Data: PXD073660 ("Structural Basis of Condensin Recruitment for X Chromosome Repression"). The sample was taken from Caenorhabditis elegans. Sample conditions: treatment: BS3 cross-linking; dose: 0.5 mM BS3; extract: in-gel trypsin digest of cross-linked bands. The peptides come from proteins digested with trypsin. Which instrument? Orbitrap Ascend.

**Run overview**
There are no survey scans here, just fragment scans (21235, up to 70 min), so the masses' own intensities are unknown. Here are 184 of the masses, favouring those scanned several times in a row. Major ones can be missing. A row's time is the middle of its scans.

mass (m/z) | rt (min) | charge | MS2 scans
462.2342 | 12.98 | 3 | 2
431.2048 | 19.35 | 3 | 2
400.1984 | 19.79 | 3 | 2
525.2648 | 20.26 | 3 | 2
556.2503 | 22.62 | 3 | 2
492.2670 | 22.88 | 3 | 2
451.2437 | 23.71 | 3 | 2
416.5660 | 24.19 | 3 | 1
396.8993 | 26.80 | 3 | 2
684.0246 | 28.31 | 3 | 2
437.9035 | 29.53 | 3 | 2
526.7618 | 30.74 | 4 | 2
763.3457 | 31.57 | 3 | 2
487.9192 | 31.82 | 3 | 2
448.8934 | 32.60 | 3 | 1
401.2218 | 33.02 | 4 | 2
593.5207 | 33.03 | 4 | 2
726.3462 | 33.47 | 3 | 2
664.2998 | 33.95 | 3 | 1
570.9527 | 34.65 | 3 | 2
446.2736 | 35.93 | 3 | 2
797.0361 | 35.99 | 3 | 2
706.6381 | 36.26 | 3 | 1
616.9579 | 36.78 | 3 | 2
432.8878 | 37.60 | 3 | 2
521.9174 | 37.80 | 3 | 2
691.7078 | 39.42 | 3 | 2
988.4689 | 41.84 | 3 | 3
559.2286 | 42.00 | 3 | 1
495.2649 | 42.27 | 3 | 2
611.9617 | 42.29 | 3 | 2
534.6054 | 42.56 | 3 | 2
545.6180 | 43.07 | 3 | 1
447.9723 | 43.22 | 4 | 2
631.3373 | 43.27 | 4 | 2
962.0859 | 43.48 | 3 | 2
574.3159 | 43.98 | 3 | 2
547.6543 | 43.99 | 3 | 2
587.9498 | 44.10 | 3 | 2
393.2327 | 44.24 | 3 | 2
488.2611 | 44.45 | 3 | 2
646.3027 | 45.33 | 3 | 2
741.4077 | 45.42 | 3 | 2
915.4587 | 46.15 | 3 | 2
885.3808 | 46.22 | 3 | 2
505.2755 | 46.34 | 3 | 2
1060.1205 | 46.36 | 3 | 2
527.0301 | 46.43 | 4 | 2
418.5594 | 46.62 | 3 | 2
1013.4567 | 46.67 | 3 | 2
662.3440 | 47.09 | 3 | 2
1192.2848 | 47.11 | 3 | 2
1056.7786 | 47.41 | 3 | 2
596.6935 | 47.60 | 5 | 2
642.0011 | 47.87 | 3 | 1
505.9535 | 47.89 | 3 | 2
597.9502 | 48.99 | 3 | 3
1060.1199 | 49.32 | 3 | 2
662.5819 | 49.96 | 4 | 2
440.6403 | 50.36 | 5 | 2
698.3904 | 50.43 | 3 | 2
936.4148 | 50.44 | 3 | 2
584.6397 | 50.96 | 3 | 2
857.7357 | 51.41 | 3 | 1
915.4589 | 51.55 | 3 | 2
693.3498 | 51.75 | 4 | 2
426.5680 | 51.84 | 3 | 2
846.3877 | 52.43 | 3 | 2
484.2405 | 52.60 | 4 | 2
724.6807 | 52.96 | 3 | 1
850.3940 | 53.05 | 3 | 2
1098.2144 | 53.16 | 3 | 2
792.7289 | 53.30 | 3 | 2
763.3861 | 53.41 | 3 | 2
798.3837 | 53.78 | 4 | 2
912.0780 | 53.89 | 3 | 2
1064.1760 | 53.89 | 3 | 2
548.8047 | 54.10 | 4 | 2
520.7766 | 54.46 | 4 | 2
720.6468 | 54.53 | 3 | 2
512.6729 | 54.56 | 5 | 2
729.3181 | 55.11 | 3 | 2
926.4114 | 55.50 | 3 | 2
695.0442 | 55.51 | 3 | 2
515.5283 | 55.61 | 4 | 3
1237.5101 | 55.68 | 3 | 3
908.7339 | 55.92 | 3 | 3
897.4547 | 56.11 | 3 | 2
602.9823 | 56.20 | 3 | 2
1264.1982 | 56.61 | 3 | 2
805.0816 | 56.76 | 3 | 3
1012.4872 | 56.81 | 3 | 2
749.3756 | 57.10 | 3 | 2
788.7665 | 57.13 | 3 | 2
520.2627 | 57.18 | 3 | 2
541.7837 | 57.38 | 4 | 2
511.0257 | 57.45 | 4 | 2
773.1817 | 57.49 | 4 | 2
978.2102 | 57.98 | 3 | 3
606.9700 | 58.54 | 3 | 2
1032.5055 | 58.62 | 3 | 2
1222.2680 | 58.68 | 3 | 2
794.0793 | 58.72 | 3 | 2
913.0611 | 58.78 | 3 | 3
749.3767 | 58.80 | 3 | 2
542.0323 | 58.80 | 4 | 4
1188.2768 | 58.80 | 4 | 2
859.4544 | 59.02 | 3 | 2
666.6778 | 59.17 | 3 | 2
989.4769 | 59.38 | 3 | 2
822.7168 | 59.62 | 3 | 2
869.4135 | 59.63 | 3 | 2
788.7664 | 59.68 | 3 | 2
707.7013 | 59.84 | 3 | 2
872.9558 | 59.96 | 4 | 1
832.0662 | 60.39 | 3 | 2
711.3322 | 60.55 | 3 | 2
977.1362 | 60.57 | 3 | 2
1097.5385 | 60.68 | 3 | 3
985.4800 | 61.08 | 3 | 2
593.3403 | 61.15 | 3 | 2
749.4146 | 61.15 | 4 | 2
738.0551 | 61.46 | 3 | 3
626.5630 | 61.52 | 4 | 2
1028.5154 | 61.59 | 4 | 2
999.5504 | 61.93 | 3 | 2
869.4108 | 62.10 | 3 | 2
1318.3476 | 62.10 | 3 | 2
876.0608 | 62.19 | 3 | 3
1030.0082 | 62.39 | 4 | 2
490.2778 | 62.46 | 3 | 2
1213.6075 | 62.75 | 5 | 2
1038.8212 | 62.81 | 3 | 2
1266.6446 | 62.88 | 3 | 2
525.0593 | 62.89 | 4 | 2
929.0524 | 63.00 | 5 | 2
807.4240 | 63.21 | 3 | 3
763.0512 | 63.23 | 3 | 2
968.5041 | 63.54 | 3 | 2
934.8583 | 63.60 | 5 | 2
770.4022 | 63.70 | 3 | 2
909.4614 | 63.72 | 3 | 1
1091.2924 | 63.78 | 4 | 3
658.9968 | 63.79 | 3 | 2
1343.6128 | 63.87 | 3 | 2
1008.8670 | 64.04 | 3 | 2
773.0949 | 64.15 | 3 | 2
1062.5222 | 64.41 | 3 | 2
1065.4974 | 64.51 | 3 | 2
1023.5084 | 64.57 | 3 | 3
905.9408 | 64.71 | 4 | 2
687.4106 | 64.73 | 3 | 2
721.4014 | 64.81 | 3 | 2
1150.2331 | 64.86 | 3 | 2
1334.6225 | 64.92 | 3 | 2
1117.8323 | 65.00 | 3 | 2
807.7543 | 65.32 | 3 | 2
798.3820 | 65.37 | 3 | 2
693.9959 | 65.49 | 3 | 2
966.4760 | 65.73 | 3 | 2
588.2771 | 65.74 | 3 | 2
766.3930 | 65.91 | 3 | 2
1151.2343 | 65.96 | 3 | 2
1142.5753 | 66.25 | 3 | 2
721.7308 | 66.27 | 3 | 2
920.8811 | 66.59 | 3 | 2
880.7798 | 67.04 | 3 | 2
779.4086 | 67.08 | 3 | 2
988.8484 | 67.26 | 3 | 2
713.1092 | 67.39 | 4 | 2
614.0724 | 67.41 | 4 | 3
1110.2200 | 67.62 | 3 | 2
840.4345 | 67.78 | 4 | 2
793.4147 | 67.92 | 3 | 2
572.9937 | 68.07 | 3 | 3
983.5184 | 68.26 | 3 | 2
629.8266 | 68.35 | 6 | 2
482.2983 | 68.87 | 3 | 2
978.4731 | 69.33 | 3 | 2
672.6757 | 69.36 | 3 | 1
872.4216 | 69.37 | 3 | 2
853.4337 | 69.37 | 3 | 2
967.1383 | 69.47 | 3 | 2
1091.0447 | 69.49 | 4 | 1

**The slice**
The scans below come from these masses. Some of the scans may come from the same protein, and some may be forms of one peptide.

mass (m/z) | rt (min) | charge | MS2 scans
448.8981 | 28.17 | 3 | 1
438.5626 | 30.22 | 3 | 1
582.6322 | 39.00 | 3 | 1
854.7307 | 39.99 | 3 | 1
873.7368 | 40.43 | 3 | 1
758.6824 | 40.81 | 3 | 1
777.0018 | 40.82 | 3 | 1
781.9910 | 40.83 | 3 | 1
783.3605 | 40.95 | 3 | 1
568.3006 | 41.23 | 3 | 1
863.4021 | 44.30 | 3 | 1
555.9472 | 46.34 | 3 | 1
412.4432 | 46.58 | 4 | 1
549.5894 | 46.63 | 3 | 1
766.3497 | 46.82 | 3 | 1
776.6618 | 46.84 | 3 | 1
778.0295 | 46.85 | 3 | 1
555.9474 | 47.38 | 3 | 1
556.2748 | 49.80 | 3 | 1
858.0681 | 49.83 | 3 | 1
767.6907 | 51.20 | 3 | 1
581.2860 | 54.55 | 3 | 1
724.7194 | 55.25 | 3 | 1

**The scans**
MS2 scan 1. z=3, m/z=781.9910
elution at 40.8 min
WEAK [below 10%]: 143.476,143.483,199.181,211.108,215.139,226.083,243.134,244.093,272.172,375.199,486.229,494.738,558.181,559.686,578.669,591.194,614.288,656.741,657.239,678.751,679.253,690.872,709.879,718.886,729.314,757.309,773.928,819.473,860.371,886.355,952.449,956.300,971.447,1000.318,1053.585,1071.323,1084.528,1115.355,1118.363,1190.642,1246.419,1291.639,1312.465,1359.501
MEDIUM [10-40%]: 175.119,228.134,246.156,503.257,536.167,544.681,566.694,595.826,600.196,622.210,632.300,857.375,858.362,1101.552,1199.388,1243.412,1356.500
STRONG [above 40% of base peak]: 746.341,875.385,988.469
Proposed peptide: VQLTQM(ox)DDDQLLENEQEAR plus an iron(III) ion in place of three protons (+52.911 Da), site not determined - 90%
Peaks accounted for:
* 175.119 = y1
* 211.108 = b2-NH3
* 215.139 = LT internal
* 228.134 = b2
* 243.134 = LE internal
* 244.093 = DQ internal
* 246.156 = y2
* 375.199 = y3
* 486.229 = y4-NH3
* 494.738 = y8 2+
* 503.257 = y4
* 614.288 = y5-H2O
* 632.300 = y5
* 729.314 = y6-NH3
* 746.341 = y6
* 857.375 = y7-H2O
* 858.362 = y7-NH3
* 875.385 = y7
* 971.447 = y8-NH3
* 988.469 = y8
* 1000.318 = b8
* 1084.528 = y9-NH3
* 1101.552 = y9
* 1115.355 = b9
* 1243.412 = b10
* 1356.500 = b11

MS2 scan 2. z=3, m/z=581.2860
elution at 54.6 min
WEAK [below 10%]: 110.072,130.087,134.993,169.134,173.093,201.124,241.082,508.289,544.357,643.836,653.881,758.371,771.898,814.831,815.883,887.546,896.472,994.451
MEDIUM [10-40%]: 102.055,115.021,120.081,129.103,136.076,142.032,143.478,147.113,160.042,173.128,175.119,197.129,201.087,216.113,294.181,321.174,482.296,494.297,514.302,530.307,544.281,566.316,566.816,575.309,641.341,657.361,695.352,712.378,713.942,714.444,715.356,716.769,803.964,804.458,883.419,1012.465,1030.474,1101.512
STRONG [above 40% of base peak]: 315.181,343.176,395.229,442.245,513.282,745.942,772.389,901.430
Proposed peptide: (cam)-WVVAQAEEDYVTFK - 75%
Peaks accounted for:
* 102.055 = imm. E
* 120.081 = imm. F
* 129.103 = y1-H2O
* 130.087 = y1-NH3
* 136.076 = imm. Y
* 147.113 = y1
* 173.093 = AE-CO internal
* 173.128 = VT-CO internal
* 201.087 = AE internal
* 201.124 = VT internal
* 216.113 = a1
* 294.181 = y2
* 315.181 = a2
* 343.176 = b2
* 395.229 = y3
* 442.245 = b3
* 494.297 = y4
* 513.282 = b4
* 641.341 = b5
* 657.361 = y5
* 695.352 = b6-NH3
* 712.378 = b6
* 772.389 = y6
* 883.419 = y7-H2O
* 901.430 = y7
* 1012.465 = y8-H2O
* 1030.474 = y8
* 1101.512 = y9

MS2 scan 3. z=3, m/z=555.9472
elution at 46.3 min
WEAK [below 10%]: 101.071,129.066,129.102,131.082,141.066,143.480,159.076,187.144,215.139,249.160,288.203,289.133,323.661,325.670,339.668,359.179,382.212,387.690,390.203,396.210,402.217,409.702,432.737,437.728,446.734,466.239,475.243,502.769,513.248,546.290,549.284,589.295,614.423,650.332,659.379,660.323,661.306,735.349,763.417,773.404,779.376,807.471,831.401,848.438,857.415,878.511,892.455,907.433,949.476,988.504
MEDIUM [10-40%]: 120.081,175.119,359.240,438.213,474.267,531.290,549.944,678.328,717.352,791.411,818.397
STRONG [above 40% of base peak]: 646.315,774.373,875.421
Proposed peptide: C(cam)KLFEITGAD(cam)DAIR - 40%; C(cam)KLFEITGADD(cam)AIR - 30%
Same sequence; the site is what is uncertain.
Peaks accounted for under the best match:
* 101.071 = GA-CO internal
* 120.081 = imm. F
* 129.066 = GA internal
* 131.082 = TG-CO internal
* 141.066 = TG-H2O internal
* 159.076 = TG internal
* 175.119 = y1
* 187.144 = IT-CO internal
* 215.139 = IT internal
* 288.203 = y2
* 289.133 = b2
* 323.661 = y5 2+
* 339.668 = b5 2+
* 359.179 = y6 2+
* 359.240 = y3
* 387.690 = y7 2+
* 390.203 = LFE internal
* 396.210 = b6 2+
* 402.217 = b3
* 437.728 = b7-H2O 2+
* 438.213 = y8 2+
* 446.734 = b7 2+
* 466.239 = b8-H2O 2+
* 474.267 = y4
* 475.243 = b8 2+
* 549.284 = b4
* 549.944 = prec-H2O 3+
* 646.315 = y5
* 650.332 = a5
* 660.323 = b5-H2O
* 661.306 = b5-NH3
* 678.328 = b5
* 717.352 = y6
* 763.417 = a6
* 773.404 = b6-H2O
* 774.373 = y7
* 791.411 = b6
* 857.415 = y8-H2O
* 875.421 = y8
* 892.455 = b7
* 949.476 = b8
* 988.504 = y9

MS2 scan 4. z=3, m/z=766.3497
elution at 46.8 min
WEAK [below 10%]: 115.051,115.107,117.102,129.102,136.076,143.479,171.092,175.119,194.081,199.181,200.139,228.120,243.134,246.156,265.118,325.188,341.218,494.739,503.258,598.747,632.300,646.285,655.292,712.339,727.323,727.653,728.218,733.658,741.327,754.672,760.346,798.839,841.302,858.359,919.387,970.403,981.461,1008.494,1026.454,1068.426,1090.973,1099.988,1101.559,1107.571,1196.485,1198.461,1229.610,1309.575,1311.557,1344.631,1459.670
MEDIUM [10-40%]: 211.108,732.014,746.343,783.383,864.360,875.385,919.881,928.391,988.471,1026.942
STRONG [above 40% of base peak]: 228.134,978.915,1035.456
Compared with scan 1, this peptide measures about 46.92 Da lighter. Recurring here: scan 1's y2, y4, y5, y6, y7, y8, y8 2+ and y9. Shifted by that mass: that scan's b9 to 1068.426, b10 to 1196.485, b11 to 1309.575.
Proposed peptide: VQLTQMDDDQLLENEQEAR with a sodium ion in place of a proton (+21.982 Da) (unlocalised) - 90%
Peaks accounted for:
* 175.119 = y1
* 200.139 = a2
* 211.108 = b2-NH3
* 228.134 = b2
* 243.134 = LE internal
* 246.156 = y2
* 341.218 = b3
* 494.739 = y8 2+
* 503.258 = y4
* 632.300 = y5
* 741.327 = y12 2+
* 746.343 = y6
* 760.346 = prec-H2O 3+
* 798.839 = y13 2+
* 858.359 = y7-NH3
* 864.360 = y14 2+
* 875.385 = y7
* 919.387 = y15-H2O 2+
* 919.881 = y15-NH3 2+
* 928.391 = y15 2+
* 970.403 = y16-NH3 2+
* 978.915 = y16 2+
* 988.471 = y8
* 1026.454 = y17-H2O 2+
* 1026.942 = y17-NH3 2+
* 1035.456 = y17 2+
* 1068.426 = b9
* 1090.973 = y18-NH3 2+
* 1101.559 = y9
* 1196.485 = b10
* 1229.610 = y10
* 1309.575 = b11
* 1344.631 = y11

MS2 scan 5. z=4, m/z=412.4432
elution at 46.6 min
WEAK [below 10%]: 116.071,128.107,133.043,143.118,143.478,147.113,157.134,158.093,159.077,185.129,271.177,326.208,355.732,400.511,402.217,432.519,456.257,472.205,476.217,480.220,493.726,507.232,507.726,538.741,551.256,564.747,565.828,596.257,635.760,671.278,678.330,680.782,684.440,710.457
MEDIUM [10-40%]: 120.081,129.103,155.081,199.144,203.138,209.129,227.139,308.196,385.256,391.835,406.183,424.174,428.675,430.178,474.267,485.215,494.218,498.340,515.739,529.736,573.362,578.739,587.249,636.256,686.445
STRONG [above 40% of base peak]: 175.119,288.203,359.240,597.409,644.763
Proposed peptide: unidentified

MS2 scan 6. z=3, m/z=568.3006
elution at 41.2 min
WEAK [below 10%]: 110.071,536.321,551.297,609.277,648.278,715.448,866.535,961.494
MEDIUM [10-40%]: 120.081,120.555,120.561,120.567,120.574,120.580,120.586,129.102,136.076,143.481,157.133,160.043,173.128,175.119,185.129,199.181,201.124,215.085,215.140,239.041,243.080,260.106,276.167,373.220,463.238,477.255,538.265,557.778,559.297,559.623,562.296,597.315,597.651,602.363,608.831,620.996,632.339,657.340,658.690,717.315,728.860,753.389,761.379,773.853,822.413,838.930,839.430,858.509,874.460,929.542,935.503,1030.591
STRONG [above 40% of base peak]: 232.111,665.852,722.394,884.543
Proposed peptide: C(cam)VLNGETAE(me)IKEGIR - 90%
Peaks accounted for:
* 175.119 = y1
* 232.111 = a2
* 260.106 = b2
* 562.296 = prec-H2O 3+
* 602.363 = y5
* 608.831 = y11 2+
* 657.340 = y12-NH3 2+
* 665.852 = y12 2+
* 715.448 = y6
* 722.394 = y13 2+
* 858.509 = y7
* 929.542 = y8
* 1030.591 = y9

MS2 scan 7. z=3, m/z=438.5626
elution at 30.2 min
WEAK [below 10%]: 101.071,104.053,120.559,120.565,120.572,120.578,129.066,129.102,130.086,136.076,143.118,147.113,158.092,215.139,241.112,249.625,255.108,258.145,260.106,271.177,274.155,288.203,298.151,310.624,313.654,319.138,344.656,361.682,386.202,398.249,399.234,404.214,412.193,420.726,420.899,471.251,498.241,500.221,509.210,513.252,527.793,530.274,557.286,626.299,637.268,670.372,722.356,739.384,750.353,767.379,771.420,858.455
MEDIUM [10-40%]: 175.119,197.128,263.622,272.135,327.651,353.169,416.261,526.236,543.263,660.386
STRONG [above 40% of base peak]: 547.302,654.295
Proposed peptide: (+26)-DRNNQIMQLR - 85%
Peaks accounted for:
* 101.071 = imm. Q
* 104.053 = imm. M
* 158.092 = y1-NH3
* 175.119 = y1
* 255.108 = b4-NH3 2+
* 260.106 = MQ internal
* 263.622 = b4 2+
* 271.177 = y2-NH3
* 274.155 = y4 2+
* 288.203 = y2
* 298.151 = b2
* 319.138 = b5-NH3 2+
* 327.651 = b5 2+
* 398.249 = y3-H2O
* 399.234 = y3-NH3
* 412.193 = b3
* 416.261 = y3
* 498.241 = a4
* 509.210 = b4-NH3
* 513.252 = RNNQ internal
* 526.236 = b4
* 530.274 = y4-NH3
* 547.302 = y4
* 626.299 = a5
* 637.268 = b5-NH3
* 654.295 = b5
* 660.386 = y5
* 739.384 = a6
* 750.353 = b6-NH3
* 767.379 = b6
* 771.420 = y6-NH3

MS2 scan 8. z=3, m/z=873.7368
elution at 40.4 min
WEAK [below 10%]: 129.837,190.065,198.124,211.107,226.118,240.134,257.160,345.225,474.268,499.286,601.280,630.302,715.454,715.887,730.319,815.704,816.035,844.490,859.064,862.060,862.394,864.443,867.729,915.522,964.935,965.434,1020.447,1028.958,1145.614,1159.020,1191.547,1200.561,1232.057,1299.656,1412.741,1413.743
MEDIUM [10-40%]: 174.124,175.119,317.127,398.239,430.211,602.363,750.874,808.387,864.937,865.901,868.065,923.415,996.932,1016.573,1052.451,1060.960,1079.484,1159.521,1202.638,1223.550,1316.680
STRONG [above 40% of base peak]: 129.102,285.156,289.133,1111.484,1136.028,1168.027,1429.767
Proposed peptide: (cam)-VQLTQM(ox)DDDQLLENEQEARDR - 85%
Peaks accounted for:
* 129.102 = a1
* 175.119 = y1
* 257.160 = a2
* 285.156 = b2
* 398.239 = b3
* 499.286 = b4
* 630.302 = y10 2+
* 750.874 = y12 2+
* 808.387 = y13 2+
* 865.901 = y14 2+
* 867.729 = prec-H2O 3+
* 868.065 = prec-NH3 3+
* 923.415 = y15 2+
* 964.935 = y16-CH4SO 2+
* 965.434 = y16-CH4SO 2+ 13C
* 996.932 = y16 2+
* 1028.958 = y17-CH4SO 2+
* 1052.451 = y17-NH3 2+
* 1060.960 = y17 2+
* 1079.484 = y18-CH4SO 2+
* 1111.484 = y18 2+
* 1136.028 = y19-CH4SO 2+
* 1159.020 = y19-H2O 2+
* 1159.521 = y19-NH3 2+
* 1168.027 = y19 2+
* 1223.550 = y20-NH3 2+
* 1232.057 = y20 2+

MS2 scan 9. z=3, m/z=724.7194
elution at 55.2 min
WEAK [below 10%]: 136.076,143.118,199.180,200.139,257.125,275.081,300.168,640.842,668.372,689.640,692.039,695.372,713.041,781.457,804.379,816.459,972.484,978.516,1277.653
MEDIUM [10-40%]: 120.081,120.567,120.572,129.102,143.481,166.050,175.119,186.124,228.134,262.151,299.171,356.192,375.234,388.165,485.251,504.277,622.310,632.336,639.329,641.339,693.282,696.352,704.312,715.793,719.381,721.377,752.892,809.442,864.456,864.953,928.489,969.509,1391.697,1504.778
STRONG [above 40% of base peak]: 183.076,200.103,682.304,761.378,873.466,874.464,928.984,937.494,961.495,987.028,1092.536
Proposed peptide: AQVQQLINK(cam)MSIEQELSR - 90%
Peaks accounted for:
* 175.119 = y1
* 183.076 = b2-NH3
* 200.103 = b2
* 200.139 = QV-CO internal
* 228.134 = QV internal
* 257.125 = QQ internal
* 262.151 = y2
* 299.171 = b3
* 300.168 = NK(cam) internal
* 356.192 = QVQ internal
* 375.234 = y3
* 504.277 = y4
* 632.336 = y5
* 639.329 = y10 2+
* 640.842 = b11-H2O 2+
* 641.339 = b11-NH3 2+
* 668.372 = b6
* 696.352 = y11 2+
* 752.892 = y12 2+
* 761.378 = y6
* 781.457 = b7
* 809.442 = y13 2+
* 864.456 = y14-H2O 2+
* 864.953 = y14-NH3 2+
* 873.466 = y14 2+
* 874.464 = y7
* 928.489 = y15-H2O 2+
* 928.984 = y15-NH3 2+
* 937.494 = y15 2+
* 961.495 = y8
* 978.516 = y16-NH3 2+
* 987.028 = y16 2+
* 1092.536 = y9
* 1277.653 = y10
* 1391.697 = y11
* 1504.778 = y12

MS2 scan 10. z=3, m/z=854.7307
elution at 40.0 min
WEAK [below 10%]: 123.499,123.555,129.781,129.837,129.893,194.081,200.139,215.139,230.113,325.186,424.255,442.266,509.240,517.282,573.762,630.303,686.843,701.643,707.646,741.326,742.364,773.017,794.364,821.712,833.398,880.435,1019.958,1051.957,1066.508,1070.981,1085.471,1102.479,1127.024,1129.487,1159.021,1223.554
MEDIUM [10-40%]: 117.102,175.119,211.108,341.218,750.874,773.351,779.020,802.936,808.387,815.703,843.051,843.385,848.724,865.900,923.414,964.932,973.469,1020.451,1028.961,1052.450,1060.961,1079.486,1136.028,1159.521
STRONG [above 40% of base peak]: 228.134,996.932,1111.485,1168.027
Compared with scan 8, the neutral mass is about 57.02 Da lighter. The peaks in common include scan 8's y12 2+, y13 2+, y14 2+, y15 2+, y16 2+, y17 2+, y18 2+ and y19 2+. Moved by the same mass: that scan's b2 to 228.134, b3 to 341.218, b4 to 442.266.
Proposed peptide: VQLTQM(ox)DDDQLLENEQEARDR - 99%
Peaks accounted for:
* 175.119 = y1
* 200.139 = a2
* 211.108 = b2-NH3
* 215.139 = LT internal
* 228.134 = b2
* 230.113 = TQ internal
* 341.218 = b3
* 424.255 = b4-H2O
* 442.266 = b4
* 509.240 = y8 2+
* 517.282 = y4
* 573.762 = y9 2+
* 630.303 = y10 2+
* 686.843 = y11 2+
* 741.326 = y18 3+
* 742.364 = y12-NH3 2+
* 750.874 = y12 2+
* 779.020 = y19 3+
* 808.387 = y13 2+
* 821.712 = y20 3+
* 833.398 = prec-CH4SO 3+
* 848.724 = prec-H2O 3+
* 865.900 = y14 2+
* 923.414 = y15 2+
* 964.932 = y16-CH4SO 2+
* 996.932 = y16 2+
* 1028.961 = y17-CH4SO 2+
* 1051.957 = y17-H2O 2+
* 1052.450 = y17-NH3 2+
* 1060.961 = y17 2+
* 1079.486 = y18-CH4SO 2+
* 1102.479 = y18-H2O 2+
* 1111.485 = y18 2+
* 1129.487 = y9-NH3
* 1136.028 = y19-CH4SO 2+
* 1159.021 = y19-H2O 2+
* 1159.521 = y19-NH3 2+
* 1168.027 = y19 2+
* 1223.554 = y20-NH3 2+

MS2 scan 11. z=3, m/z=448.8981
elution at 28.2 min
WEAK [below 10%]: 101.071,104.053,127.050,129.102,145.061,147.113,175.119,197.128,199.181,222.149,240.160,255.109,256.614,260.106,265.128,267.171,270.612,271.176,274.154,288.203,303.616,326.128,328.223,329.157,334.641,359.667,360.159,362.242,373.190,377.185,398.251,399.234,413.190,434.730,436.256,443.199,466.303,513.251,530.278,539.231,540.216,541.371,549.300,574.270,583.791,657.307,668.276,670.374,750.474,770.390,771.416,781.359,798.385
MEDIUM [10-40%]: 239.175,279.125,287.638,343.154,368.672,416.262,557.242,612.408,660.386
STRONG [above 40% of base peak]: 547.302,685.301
Relative to scan 7, this peptide measures about 31.01 Da heavier. The peaks in common include scan 7's y1, y2, y3, y4, y4 2+ and y5. Moved by the same mass, divided by the ion's charge: scan 7's b2 to 329.157, b3 to 443.199, b4 to 557.242, b4 2+ to 279.125, b5 to 685.301.
Proposed peptide: (cam)-DRNNQIMQLR - 70%
Peaks accounted for:
* 101.071 = imm. Q
* 104.053 = imm. M
* 145.061 = a1
* 175.119 = y1
* 260.106 = MQ internal
* 270.612 = b4-NH3 2+
* 271.176 = y2-NH3
* 274.154 = y4 2+
* 279.125 = b4 2+
* 288.203 = y2
* 329.157 = b2
* 334.641 = b5-NH3 2+
* 343.154 = b5 2+
* 373.190 = QIM internal
* 398.251 = y3-H2O
* 399.234 = y3-NH3
* 416.262 = y3
* 443.199 = b3
* 513.251 = RNNQ internal
* 530.278 = y4-NH3
* 539.231 = b4-H2O
* 540.216 = b4-NH3
* 547.302 = y4
* 557.242 = b4
* 657.307 = a5
* 660.386 = y5
* 668.276 = b5-NH3
* 685.301 = b5
* 770.390 = a6
* 771.416 = y6-NH3
* 781.359 = b6-NH3
* 798.385 = b6

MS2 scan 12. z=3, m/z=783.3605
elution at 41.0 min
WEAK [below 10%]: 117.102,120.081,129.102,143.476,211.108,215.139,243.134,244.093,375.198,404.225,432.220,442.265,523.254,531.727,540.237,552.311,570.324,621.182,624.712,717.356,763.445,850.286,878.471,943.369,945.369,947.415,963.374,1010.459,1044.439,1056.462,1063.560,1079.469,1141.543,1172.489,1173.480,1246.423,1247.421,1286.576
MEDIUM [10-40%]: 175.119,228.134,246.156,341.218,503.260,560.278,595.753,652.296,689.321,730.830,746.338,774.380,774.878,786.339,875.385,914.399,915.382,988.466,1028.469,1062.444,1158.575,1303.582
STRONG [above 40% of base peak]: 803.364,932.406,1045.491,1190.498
Proposed peptide: VQLTQM(ox)DDDQLLENEQE(cam)AR - 50%; VQLTQM(ox)DDDQLLENE(cam)QEAR - 25%
Same sequence; the site is what is uncertain.
Peaks accounted for under the best match:
* 175.119 = y1
* 211.108 = b2-NH3
* 215.139 = LT internal
* 228.134 = b2
* 243.134 = LE internal
* 244.093 = DQ internal
* 246.156 = y2
* 341.218 = b3
* 432.220 = y3
* 442.265 = b4
* 523.254 = y8 2+
* 552.311 = b5-H2O
* 560.278 = y4
* 570.324 = b5
* 689.321 = y5
* 717.356 = b6
* 786.339 = y6-NH3
* 803.364 = y6
* 914.399 = y7-H2O
* 915.382 = y7-NH3
* 932.406 = y7
* 947.415 = b8
* 1028.469 = y8-NH3
* 1044.439 = b9-H2O
* 1045.491 = y8
* 1062.444 = b9
* 1141.543 = y9-NH3
* 1158.575 = y9
* 1172.489 = b10-H2O
* 1173.480 = b10-NH3
* 1190.498 = b10
* 1303.582 = b11

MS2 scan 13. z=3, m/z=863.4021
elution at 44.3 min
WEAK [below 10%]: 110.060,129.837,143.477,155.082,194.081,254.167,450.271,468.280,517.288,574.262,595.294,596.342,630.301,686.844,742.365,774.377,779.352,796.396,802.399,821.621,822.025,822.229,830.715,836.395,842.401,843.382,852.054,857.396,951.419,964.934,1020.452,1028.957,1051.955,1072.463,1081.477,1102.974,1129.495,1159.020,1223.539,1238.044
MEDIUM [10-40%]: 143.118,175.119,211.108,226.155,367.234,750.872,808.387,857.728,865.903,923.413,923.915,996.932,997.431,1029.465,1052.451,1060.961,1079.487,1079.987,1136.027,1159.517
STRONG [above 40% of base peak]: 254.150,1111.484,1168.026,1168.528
Compared with scan 10, the neutral mass is about 26.01 Da heavier. Recurring here: scan 10's y12 2+, y13 2+, y14 2+, y15 2+, y16 2+, y17 2+, y18 2+ and y19 2+. Shifted by that mass: that scan's b2 to 254.150, b3 to 367.234, b4 to 468.280.
Proposed peptide: (+26)-VQLTQM(ox)DDDQLLENEQEARDR - 85%
Peaks accounted for:
* 175.119 = y1
* 226.155 = a2
* 254.150 = b2
* 367.234 = b3
* 450.271 = b4-H2O
* 468.280 = b4
* 517.288 = y4
* 596.342 = b5
* 630.301 = y10 2+
* 686.844 = y11 2+
* 742.365 = y12-NH3 2+
* 750.872 = y12 2+
* 808.387 = y13 2+
* 857.396 = prec-H2O 3+
* 857.728 = prec-NH3 3+
* 865.903 = y14 2+
* 923.413 = y15 2+
* 923.915 = y15 2+ 13C
* 964.934 = y16-CH4SO 2+
* 996.932 = y16 2+
* 997.431 = y16 2+ 13C
* 1028.957 = y17-CH4SO 2+
* 1029.465 = y17-CH4SO 2+ 13C
* 1051.955 = y17-H2O 2+
* 1052.451 = y17-NH3 2+
* 1060.961 = y17 2+
* 1079.487 = y18-CH4SO 2+
* 1079.987 = y18-CH4SO 2+ 13C
* 1102.974 = y18-NH3 2+
* 1111.484 = y18 2+
* 1129.495 = y9-NH3
* 1136.027 = y19-CH4SO 2+
* 1159.020 = y19-H2O 2+
* 1159.517 = y19-NH3 2+
* 1168.026 = y19 2+
* 1168.528 = y19 2+ 13C
* 1223.539 = y20-NH3 2+

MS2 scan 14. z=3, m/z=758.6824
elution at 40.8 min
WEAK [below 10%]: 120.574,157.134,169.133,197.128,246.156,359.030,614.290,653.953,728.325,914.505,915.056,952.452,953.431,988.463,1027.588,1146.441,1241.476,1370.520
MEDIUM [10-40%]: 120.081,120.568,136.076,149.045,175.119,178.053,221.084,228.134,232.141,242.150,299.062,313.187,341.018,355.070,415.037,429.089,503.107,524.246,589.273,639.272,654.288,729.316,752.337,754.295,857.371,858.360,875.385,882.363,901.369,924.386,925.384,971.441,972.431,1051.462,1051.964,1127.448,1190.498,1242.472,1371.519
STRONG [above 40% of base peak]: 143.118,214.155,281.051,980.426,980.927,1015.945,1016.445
Proposed peptide: no peptide assigned

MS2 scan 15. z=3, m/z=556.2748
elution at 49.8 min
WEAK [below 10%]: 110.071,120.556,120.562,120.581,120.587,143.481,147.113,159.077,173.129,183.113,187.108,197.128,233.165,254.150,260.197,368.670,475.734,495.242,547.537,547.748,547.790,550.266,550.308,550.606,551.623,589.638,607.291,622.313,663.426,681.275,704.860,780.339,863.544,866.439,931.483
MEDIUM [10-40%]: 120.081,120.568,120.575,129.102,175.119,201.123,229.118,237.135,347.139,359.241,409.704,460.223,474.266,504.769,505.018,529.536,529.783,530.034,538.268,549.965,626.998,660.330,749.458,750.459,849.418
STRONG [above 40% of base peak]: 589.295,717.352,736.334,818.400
Proposed peptide: C(cam)K(cm)LFEITGADDAIR - 75%
Peaks accounted for:
* 120.081 = imm. F
* 159.077 = TG internal
* 175.119 = y1
* 347.139 = b2
* 359.241 = y3
* 368.670 = b5 2+
* 409.704 = y8 2+
* 460.223 = b3
* 474.266 = y4
* 475.734 = b7 2+
* 495.242 = b8-H2O 2+
* 550.266 = prec-H2O 3+
* 550.606 = prec-H2O 3+ 13C
* 589.295 = y5
* 607.291 = b4
* 660.330 = y6
* 717.352 = y7
* 736.334 = b5
* 818.400 = y8
* 849.418 = b6
* 931.483 = y9

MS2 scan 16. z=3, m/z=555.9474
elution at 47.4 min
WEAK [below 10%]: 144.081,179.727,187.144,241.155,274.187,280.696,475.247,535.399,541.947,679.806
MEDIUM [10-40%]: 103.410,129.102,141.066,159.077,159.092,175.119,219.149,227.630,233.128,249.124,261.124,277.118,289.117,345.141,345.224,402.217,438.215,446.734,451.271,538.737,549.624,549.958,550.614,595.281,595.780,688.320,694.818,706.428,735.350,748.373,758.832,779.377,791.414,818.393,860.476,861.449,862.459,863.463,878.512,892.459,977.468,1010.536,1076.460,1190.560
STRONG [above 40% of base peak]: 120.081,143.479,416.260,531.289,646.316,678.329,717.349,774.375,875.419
Proposed peptide: not identified

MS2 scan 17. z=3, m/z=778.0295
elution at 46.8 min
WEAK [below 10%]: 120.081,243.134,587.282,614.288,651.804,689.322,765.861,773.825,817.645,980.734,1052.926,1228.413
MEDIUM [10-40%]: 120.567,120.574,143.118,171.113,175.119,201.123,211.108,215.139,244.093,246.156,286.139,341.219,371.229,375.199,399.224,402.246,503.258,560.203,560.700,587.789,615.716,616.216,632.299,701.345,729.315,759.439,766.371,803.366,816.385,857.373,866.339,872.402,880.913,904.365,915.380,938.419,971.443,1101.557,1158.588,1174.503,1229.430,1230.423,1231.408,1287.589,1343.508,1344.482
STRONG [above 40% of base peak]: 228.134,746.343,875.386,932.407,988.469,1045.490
Compared with scan 4, this peptide measures about 35.04 Da heavier. Recurring here: scan 4's b2, b3, y1, y2, y4, y5 and y6.
Proposed peptide: VQLTQMDDDQLLE(cam)NEQEAR - 55%; VQLTQMDDD(cam)QLLENEQEAR - 5%; VQLTQMDD(cam)DQLLENEQEAR - 5%
Same sequence; the site is what is uncertain.
Peaks accounted for under the best match:
* 175.119 = y1
* 211.108 = b2-NH3
* 215.139 = LT internal
* 228.134 = b2
* 244.093 = DQ internal
* 246.156 = y2
* 341.219 = b3
* 375.199 = y3
* 503.258 = y4
* 614.288 = y5-H2O
* 632.299 = y5
* 729.315 = y6-NH3
* 746.343 = y6
* 816.385 = b7
* 915.380 = y7-NH3
* 932.407 = y7
* 1045.490 = y8
* 1174.503 = b10
* 1287.589 = b11

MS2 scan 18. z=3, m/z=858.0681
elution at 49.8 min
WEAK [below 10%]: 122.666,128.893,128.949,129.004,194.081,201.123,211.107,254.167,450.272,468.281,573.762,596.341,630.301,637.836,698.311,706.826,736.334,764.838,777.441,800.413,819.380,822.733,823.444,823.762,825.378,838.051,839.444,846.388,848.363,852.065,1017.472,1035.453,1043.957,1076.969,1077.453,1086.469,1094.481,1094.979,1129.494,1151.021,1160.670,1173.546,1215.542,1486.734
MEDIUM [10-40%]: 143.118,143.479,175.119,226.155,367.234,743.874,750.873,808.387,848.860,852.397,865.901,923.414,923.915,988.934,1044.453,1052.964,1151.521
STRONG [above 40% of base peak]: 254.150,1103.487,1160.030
Compared with scan 13, this peptide measures about 16.00 Da lighter. Recurring here: that scan's b4, b5, y1, y10 2+, y12 2+, y13 2+, y14 2+ and y15 2+. Shifted by that mass, divided by the ion's charge: scan 13's y16 2+ to 988.934, y17 2+ to 1052.964, y18 2+ to 1103.487, y19 2+ to 1160.030.
Proposed peptide: (+26)-VQLTQMDDDQLLENEQEARDR - 85%
Peaks accounted for:
* 175.119 = y1
* 226.155 = a2
* 254.150 = b2
* 367.234 = b3
* 450.272 = b4-H2O
* 468.281 = b4
* 573.762 = y9 2+
* 596.341 = b5
* 630.301 = y10 2+
* 750.873 = y12 2+
* 808.387 = y13 2+
* 825.378 = b7-NH3
* 852.065 = prec-H2O 3+
* 852.397 = prec-NH3 3+
* 865.901 = y14 2+
* 923.414 = y15 2+
* 923.915 = y15 2+ 13C
* 988.934 = y16 2+
* 1017.472 = y8
* 1043.957 = y17-H2O 2+
* 1044.453 = y17-NH3 2+
* 1052.964 = y17 2+
* 1094.481 = y18-H2O 2+
* 1094.979 = y18-NH3 2+
* 1103.487 = y18 2+
* 1129.494 = y9-NH3
* 1151.021 = y19-H2O 2+
* 1151.521 = y19-NH3 2+
* 1160.030 = y19 2+
* 1215.542 = y20-NH3 2+

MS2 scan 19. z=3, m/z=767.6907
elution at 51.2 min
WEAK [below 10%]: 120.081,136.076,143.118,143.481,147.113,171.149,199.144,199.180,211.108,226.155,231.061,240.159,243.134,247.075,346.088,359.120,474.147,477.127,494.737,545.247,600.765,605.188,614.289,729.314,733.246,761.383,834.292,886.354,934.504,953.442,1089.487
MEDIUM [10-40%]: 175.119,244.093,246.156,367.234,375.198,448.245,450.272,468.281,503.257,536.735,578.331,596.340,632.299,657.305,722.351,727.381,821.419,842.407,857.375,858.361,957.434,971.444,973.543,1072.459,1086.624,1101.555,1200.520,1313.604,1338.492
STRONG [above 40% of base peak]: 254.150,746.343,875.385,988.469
Compared with scan 18, the neutral mass is about 271.13 Da lighter. The peaks in common include scan 18's b2, b3, b4, b5 and y1. Shifted by that mass, divided by the ion's charge: that scan's y8 to 746.343 (y6 here), y10 2+ to 494.737 (y8 2+ here).
Proposed peptide: (+26)-VQLTQMDDDQLLENEQEAR - 85%
Peaks accounted for:
* 175.119 = y1
* 226.155 = a2
* 231.061 = DD internal
* 243.134 = LE internal
* 244.093 = DQ internal
* 246.156 = y2
* 247.075 = MD internal
* 254.150 = b2
* 346.088 = DDD internal
* 359.120 = DDQ internal
* 367.234 = b3
* 375.198 = y3
* 450.272 = b4-H2O
* 468.281 = b4
* 474.147 = DDDQ internal
* 477.127 = MDDD internal
* 494.737 = y8 2+
* 503.257 = y4
* 578.331 = b5-H2O
* 596.340 = b5
* 614.289 = y5-H2O
* 632.299 = y5
* 727.381 = b6
* 729.314 = y6-NH3
* 746.343 = y6
* 842.407 = b7
* 857.375 = y7-H2O
* 858.361 = y7-NH3
* 875.385 = y7
* 957.434 = b8
* 971.444 = y8-NH3
* 988.469 = y8
* 1072.459 = b9
* 1101.555 = y9
* 1200.520 = b10
* 1313.604 = b11

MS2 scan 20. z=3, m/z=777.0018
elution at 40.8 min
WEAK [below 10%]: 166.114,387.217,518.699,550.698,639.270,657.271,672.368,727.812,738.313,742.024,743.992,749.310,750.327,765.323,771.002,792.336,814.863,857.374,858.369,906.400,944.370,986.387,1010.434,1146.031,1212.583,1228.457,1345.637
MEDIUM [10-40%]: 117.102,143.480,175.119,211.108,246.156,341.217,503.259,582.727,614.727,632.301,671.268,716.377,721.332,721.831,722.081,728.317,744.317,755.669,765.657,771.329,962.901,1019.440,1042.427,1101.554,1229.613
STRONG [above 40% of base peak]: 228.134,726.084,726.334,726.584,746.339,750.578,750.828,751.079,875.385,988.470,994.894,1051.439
Against scan 1, this peptide measures about 14.97 Da lighter. Shared peaks include that scan's y1, y2, y4, y5, y6, y7, y8 and y9. Shifted by that mass: scan 1's b10 to 1228.457.
Proposed peptide: VQLTQM(ox)DDDQLLENEQEAR with a calcium ion in place of two protons (+37.947 Da); the site is not settled - 90%
Peaks accounted for:
* 175.119 = y1
* 211.108 = b2-NH3
* 228.134 = b2
* 246.156 = y2
* 341.217 = b3
* 503.259 = y4
* 632.301 = y5
* 721.332 = y12-H2O 2+
* 721.831 = y12-H2O 2+ 13C
* 746.339 = y6
* 755.669 = prec-CH4SO 3+
* 771.002 = prec-H2O 3+
* 771.329 = prec-NH3 3+
* 857.374 = y7-H2O
* 875.385 = y7
* 944.370 = y15 2+
* 962.901 = y16-CH4SO 2+
* 986.387 = y16-NH3 2+
* 988.470 = y8
* 994.894 = y16 2+
* 1019.440 = y17-CH4SO 2+
* 1042.427 = y17-H2O 2+
* 1051.439 = y17 2+
* 1101.554 = y9
* 1212.583 = y10-NH3
* 1228.457 = b10
* 1229.613 = y10

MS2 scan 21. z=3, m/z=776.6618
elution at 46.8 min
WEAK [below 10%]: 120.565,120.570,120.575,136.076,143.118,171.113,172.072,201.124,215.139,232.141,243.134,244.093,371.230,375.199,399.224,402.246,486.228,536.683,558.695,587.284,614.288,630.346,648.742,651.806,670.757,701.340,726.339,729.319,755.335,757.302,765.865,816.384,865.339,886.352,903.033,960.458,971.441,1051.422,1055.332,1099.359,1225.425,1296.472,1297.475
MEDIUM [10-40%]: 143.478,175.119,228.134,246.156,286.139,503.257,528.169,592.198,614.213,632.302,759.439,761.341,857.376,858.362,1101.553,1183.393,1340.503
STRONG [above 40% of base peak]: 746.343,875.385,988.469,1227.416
Compared with scan 1, the neutral mass is about 15.99 Da lighter. Shared peaks include that scan's y2, y3, y4, y5, y6, y7, y8 and y9. Moved by the same mass: scan 1's b9 to 1099.359, b10 to 1227.416, b11 to 1340.503.
Proposed peptide: VQLTQMDDDQLLENEQEAR with an iron(III) ion in place of three protons (+52.911 Da) (unlocalised) - 90%
Peaks accounted for:
* 175.119 = y1
* 215.139 = LT internal
* 228.134 = b2
* 243.134 = LE internal
* 244.093 = DQ internal
* 246.156 = y2
* 375.199 = y3
* 486.228 = y4-NH3
* 503.257 = y4
* 614.288 = y5-H2O
* 632.302 = y5
* 729.319 = y6-NH3
* 746.343 = y6
* 857.376 = y7-H2O
* 858.362 = y7-NH3
* 875.385 = y7
* 971.441 = y8-NH3
* 988.469 = y8
* 1099.359 = b9
* 1101.553 = y9
* 1227.416 = b10
* 1340.503 = b11

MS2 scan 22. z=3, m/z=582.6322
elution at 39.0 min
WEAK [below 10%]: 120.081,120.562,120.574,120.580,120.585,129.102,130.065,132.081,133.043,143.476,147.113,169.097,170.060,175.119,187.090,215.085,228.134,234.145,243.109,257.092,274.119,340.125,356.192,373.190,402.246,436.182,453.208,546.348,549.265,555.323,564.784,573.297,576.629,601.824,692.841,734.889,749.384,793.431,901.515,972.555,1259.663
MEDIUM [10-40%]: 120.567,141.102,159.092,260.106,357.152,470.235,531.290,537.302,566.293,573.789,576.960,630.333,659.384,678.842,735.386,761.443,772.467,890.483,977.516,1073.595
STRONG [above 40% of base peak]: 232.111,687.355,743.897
Proposed peptide: C(cam)VLNGETAEIKE(cam)GIR - 30%
Peaks accounted for:
* 133.043 = a1
* 175.119 = y1
* 228.134 = LN internal
* 232.111 = a2
* 260.106 = b2
* 373.190 = b3
* 531.290 = y4
* 537.302 = y9 2+
* 576.629 = prec-H2O 3+
* 576.960 = prec-NH3 3+
* 601.824 = y10 2+
* 630.333 = y11 2+
* 659.384 = y5
* 678.842 = y12-NH3 2+
* 687.355 = y12 2+
* 734.889 = y13-H2O 2+
* 735.386 = y13-NH3 2+
* 743.897 = y13 2+
* 772.467 = y6
* 793.431 = y14 2+
* 901.515 = y7
* 972.555 = y8
* 1073.595 = y9
* 1259.663 = y11

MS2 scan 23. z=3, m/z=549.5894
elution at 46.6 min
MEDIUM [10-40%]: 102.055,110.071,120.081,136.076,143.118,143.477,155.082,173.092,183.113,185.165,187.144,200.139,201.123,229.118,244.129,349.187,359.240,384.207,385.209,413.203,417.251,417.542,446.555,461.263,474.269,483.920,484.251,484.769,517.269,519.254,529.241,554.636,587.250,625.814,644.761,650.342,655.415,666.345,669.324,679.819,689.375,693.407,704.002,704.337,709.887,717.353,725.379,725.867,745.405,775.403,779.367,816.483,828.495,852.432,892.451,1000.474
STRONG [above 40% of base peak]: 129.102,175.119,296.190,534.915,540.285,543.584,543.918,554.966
Proposed peptide: C(cam)KLFEITGADDAIR + a calcium ion in place of two protons (+37.947 Da) (site open) - 30%
Peaks accounted for:
* 120.081 = imm. F
* 175.119 = y1
* 359.240 = y3
* 384.207 = b3-H2O
* 474.269 = y4
* 543.584 = prec-H2O 3+
* 543.918 = prec-NH3 3+
* 587.250 = b10 2+
* 644.761 = b11 2+
* 679.819 = y12 2+
* 717.353 = y7

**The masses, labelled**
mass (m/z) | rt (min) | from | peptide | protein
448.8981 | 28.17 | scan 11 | (cam)-DRNNQIMQLR (uncertain) | dpy-28, if the peptide is right
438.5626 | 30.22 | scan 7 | (+26)-DRNNQIMQLR | dpy-28
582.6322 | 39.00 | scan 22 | C(cam)VLNGETAEIKE(cam)GIR (only a guess) | dpy-28, if the peptide is right
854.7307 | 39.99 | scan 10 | VQLTQM(ox)DDDQLLENEQEARDR | dpy-28
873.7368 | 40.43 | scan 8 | (cam)-VQLTQM(ox)DDDQLLENEQEARDR | dpy-28
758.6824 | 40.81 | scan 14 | no label | -
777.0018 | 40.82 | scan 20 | VQLTQM(ox)DDDQLLENEQEAR with a calcium ion in place of two protons (+37.947 Da); the site is not settled | dpy-28
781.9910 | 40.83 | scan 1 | VQLTQM(ox)DDDQLLENEQEAR + an iron(III) ion in place of three protons (+52.911 Da) (site open) | dpy-28
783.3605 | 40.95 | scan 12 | VQLTQM(ox)DDDQLLENEQE(cam)AR (only a guess) | dpy-28, if the peptide is right
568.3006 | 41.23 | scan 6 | C(cam)VLNGETAE(me)IKEGIR | dpy-28
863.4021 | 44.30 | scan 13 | (+26)-VQLTQM(ox)DDDQLLENEQEARDR | dpy-28
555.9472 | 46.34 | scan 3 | C(cam)KLFEITGAD(cam)DAIR (only a guess) | dpy-28, if the peptide is right
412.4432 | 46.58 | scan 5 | no label | -
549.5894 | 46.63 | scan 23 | C(cam)KLFEITGADDAIR with a calcium ion in place of two protons (+37.947 Da); the site is not settled (only a guess) | dpy-28, if the peptide is right
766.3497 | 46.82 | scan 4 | VQLTQMDDDQLLENEQEAR and a sodium ion in place of a proton (+21.982 Da), position not fixed by the fragments | dpy-28
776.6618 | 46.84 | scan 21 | VQLTQMDDDQLLENEQEAR and an iron(III) ion in place of three protons (+52.911 Da), position not fixed by the fragments | dpy-28
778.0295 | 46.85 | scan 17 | VQLTQMDDDQLLE(cam)NEQEAR (uncertain) | dpy-28, if the peptide is right
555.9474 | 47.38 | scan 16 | no label | -
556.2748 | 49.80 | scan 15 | C(cam)K(cm)LFEITGADDAIR (uncertain) | dpy-28, if the peptide is right
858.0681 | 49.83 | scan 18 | (+26)-VQLTQMDDDQLLENEQEARDR | dpy-28
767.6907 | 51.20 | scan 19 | (+26)-VQLTQMDDDQLLENEQEAR | dpy-28
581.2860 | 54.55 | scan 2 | (cam)-WVVAQAEEDYVTFK (uncertain) | dpy-28, if the peptide is right
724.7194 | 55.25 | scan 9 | AQVQQLINK(cam)MSIEQELSR | dpy-28

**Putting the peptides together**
- Scans 1, 4, 6, 7, 8, 9, 10, 13, 18, 19, 20 and 21: 5 peptides of Condensin complex subunit 1 (dpy-28, Q9U2M1). These scans cover residues 653-699 and 707-721 of its 1499 residues. Scans 2, 3, 11, 12, 15, 17, 22 and 23 may belong here too.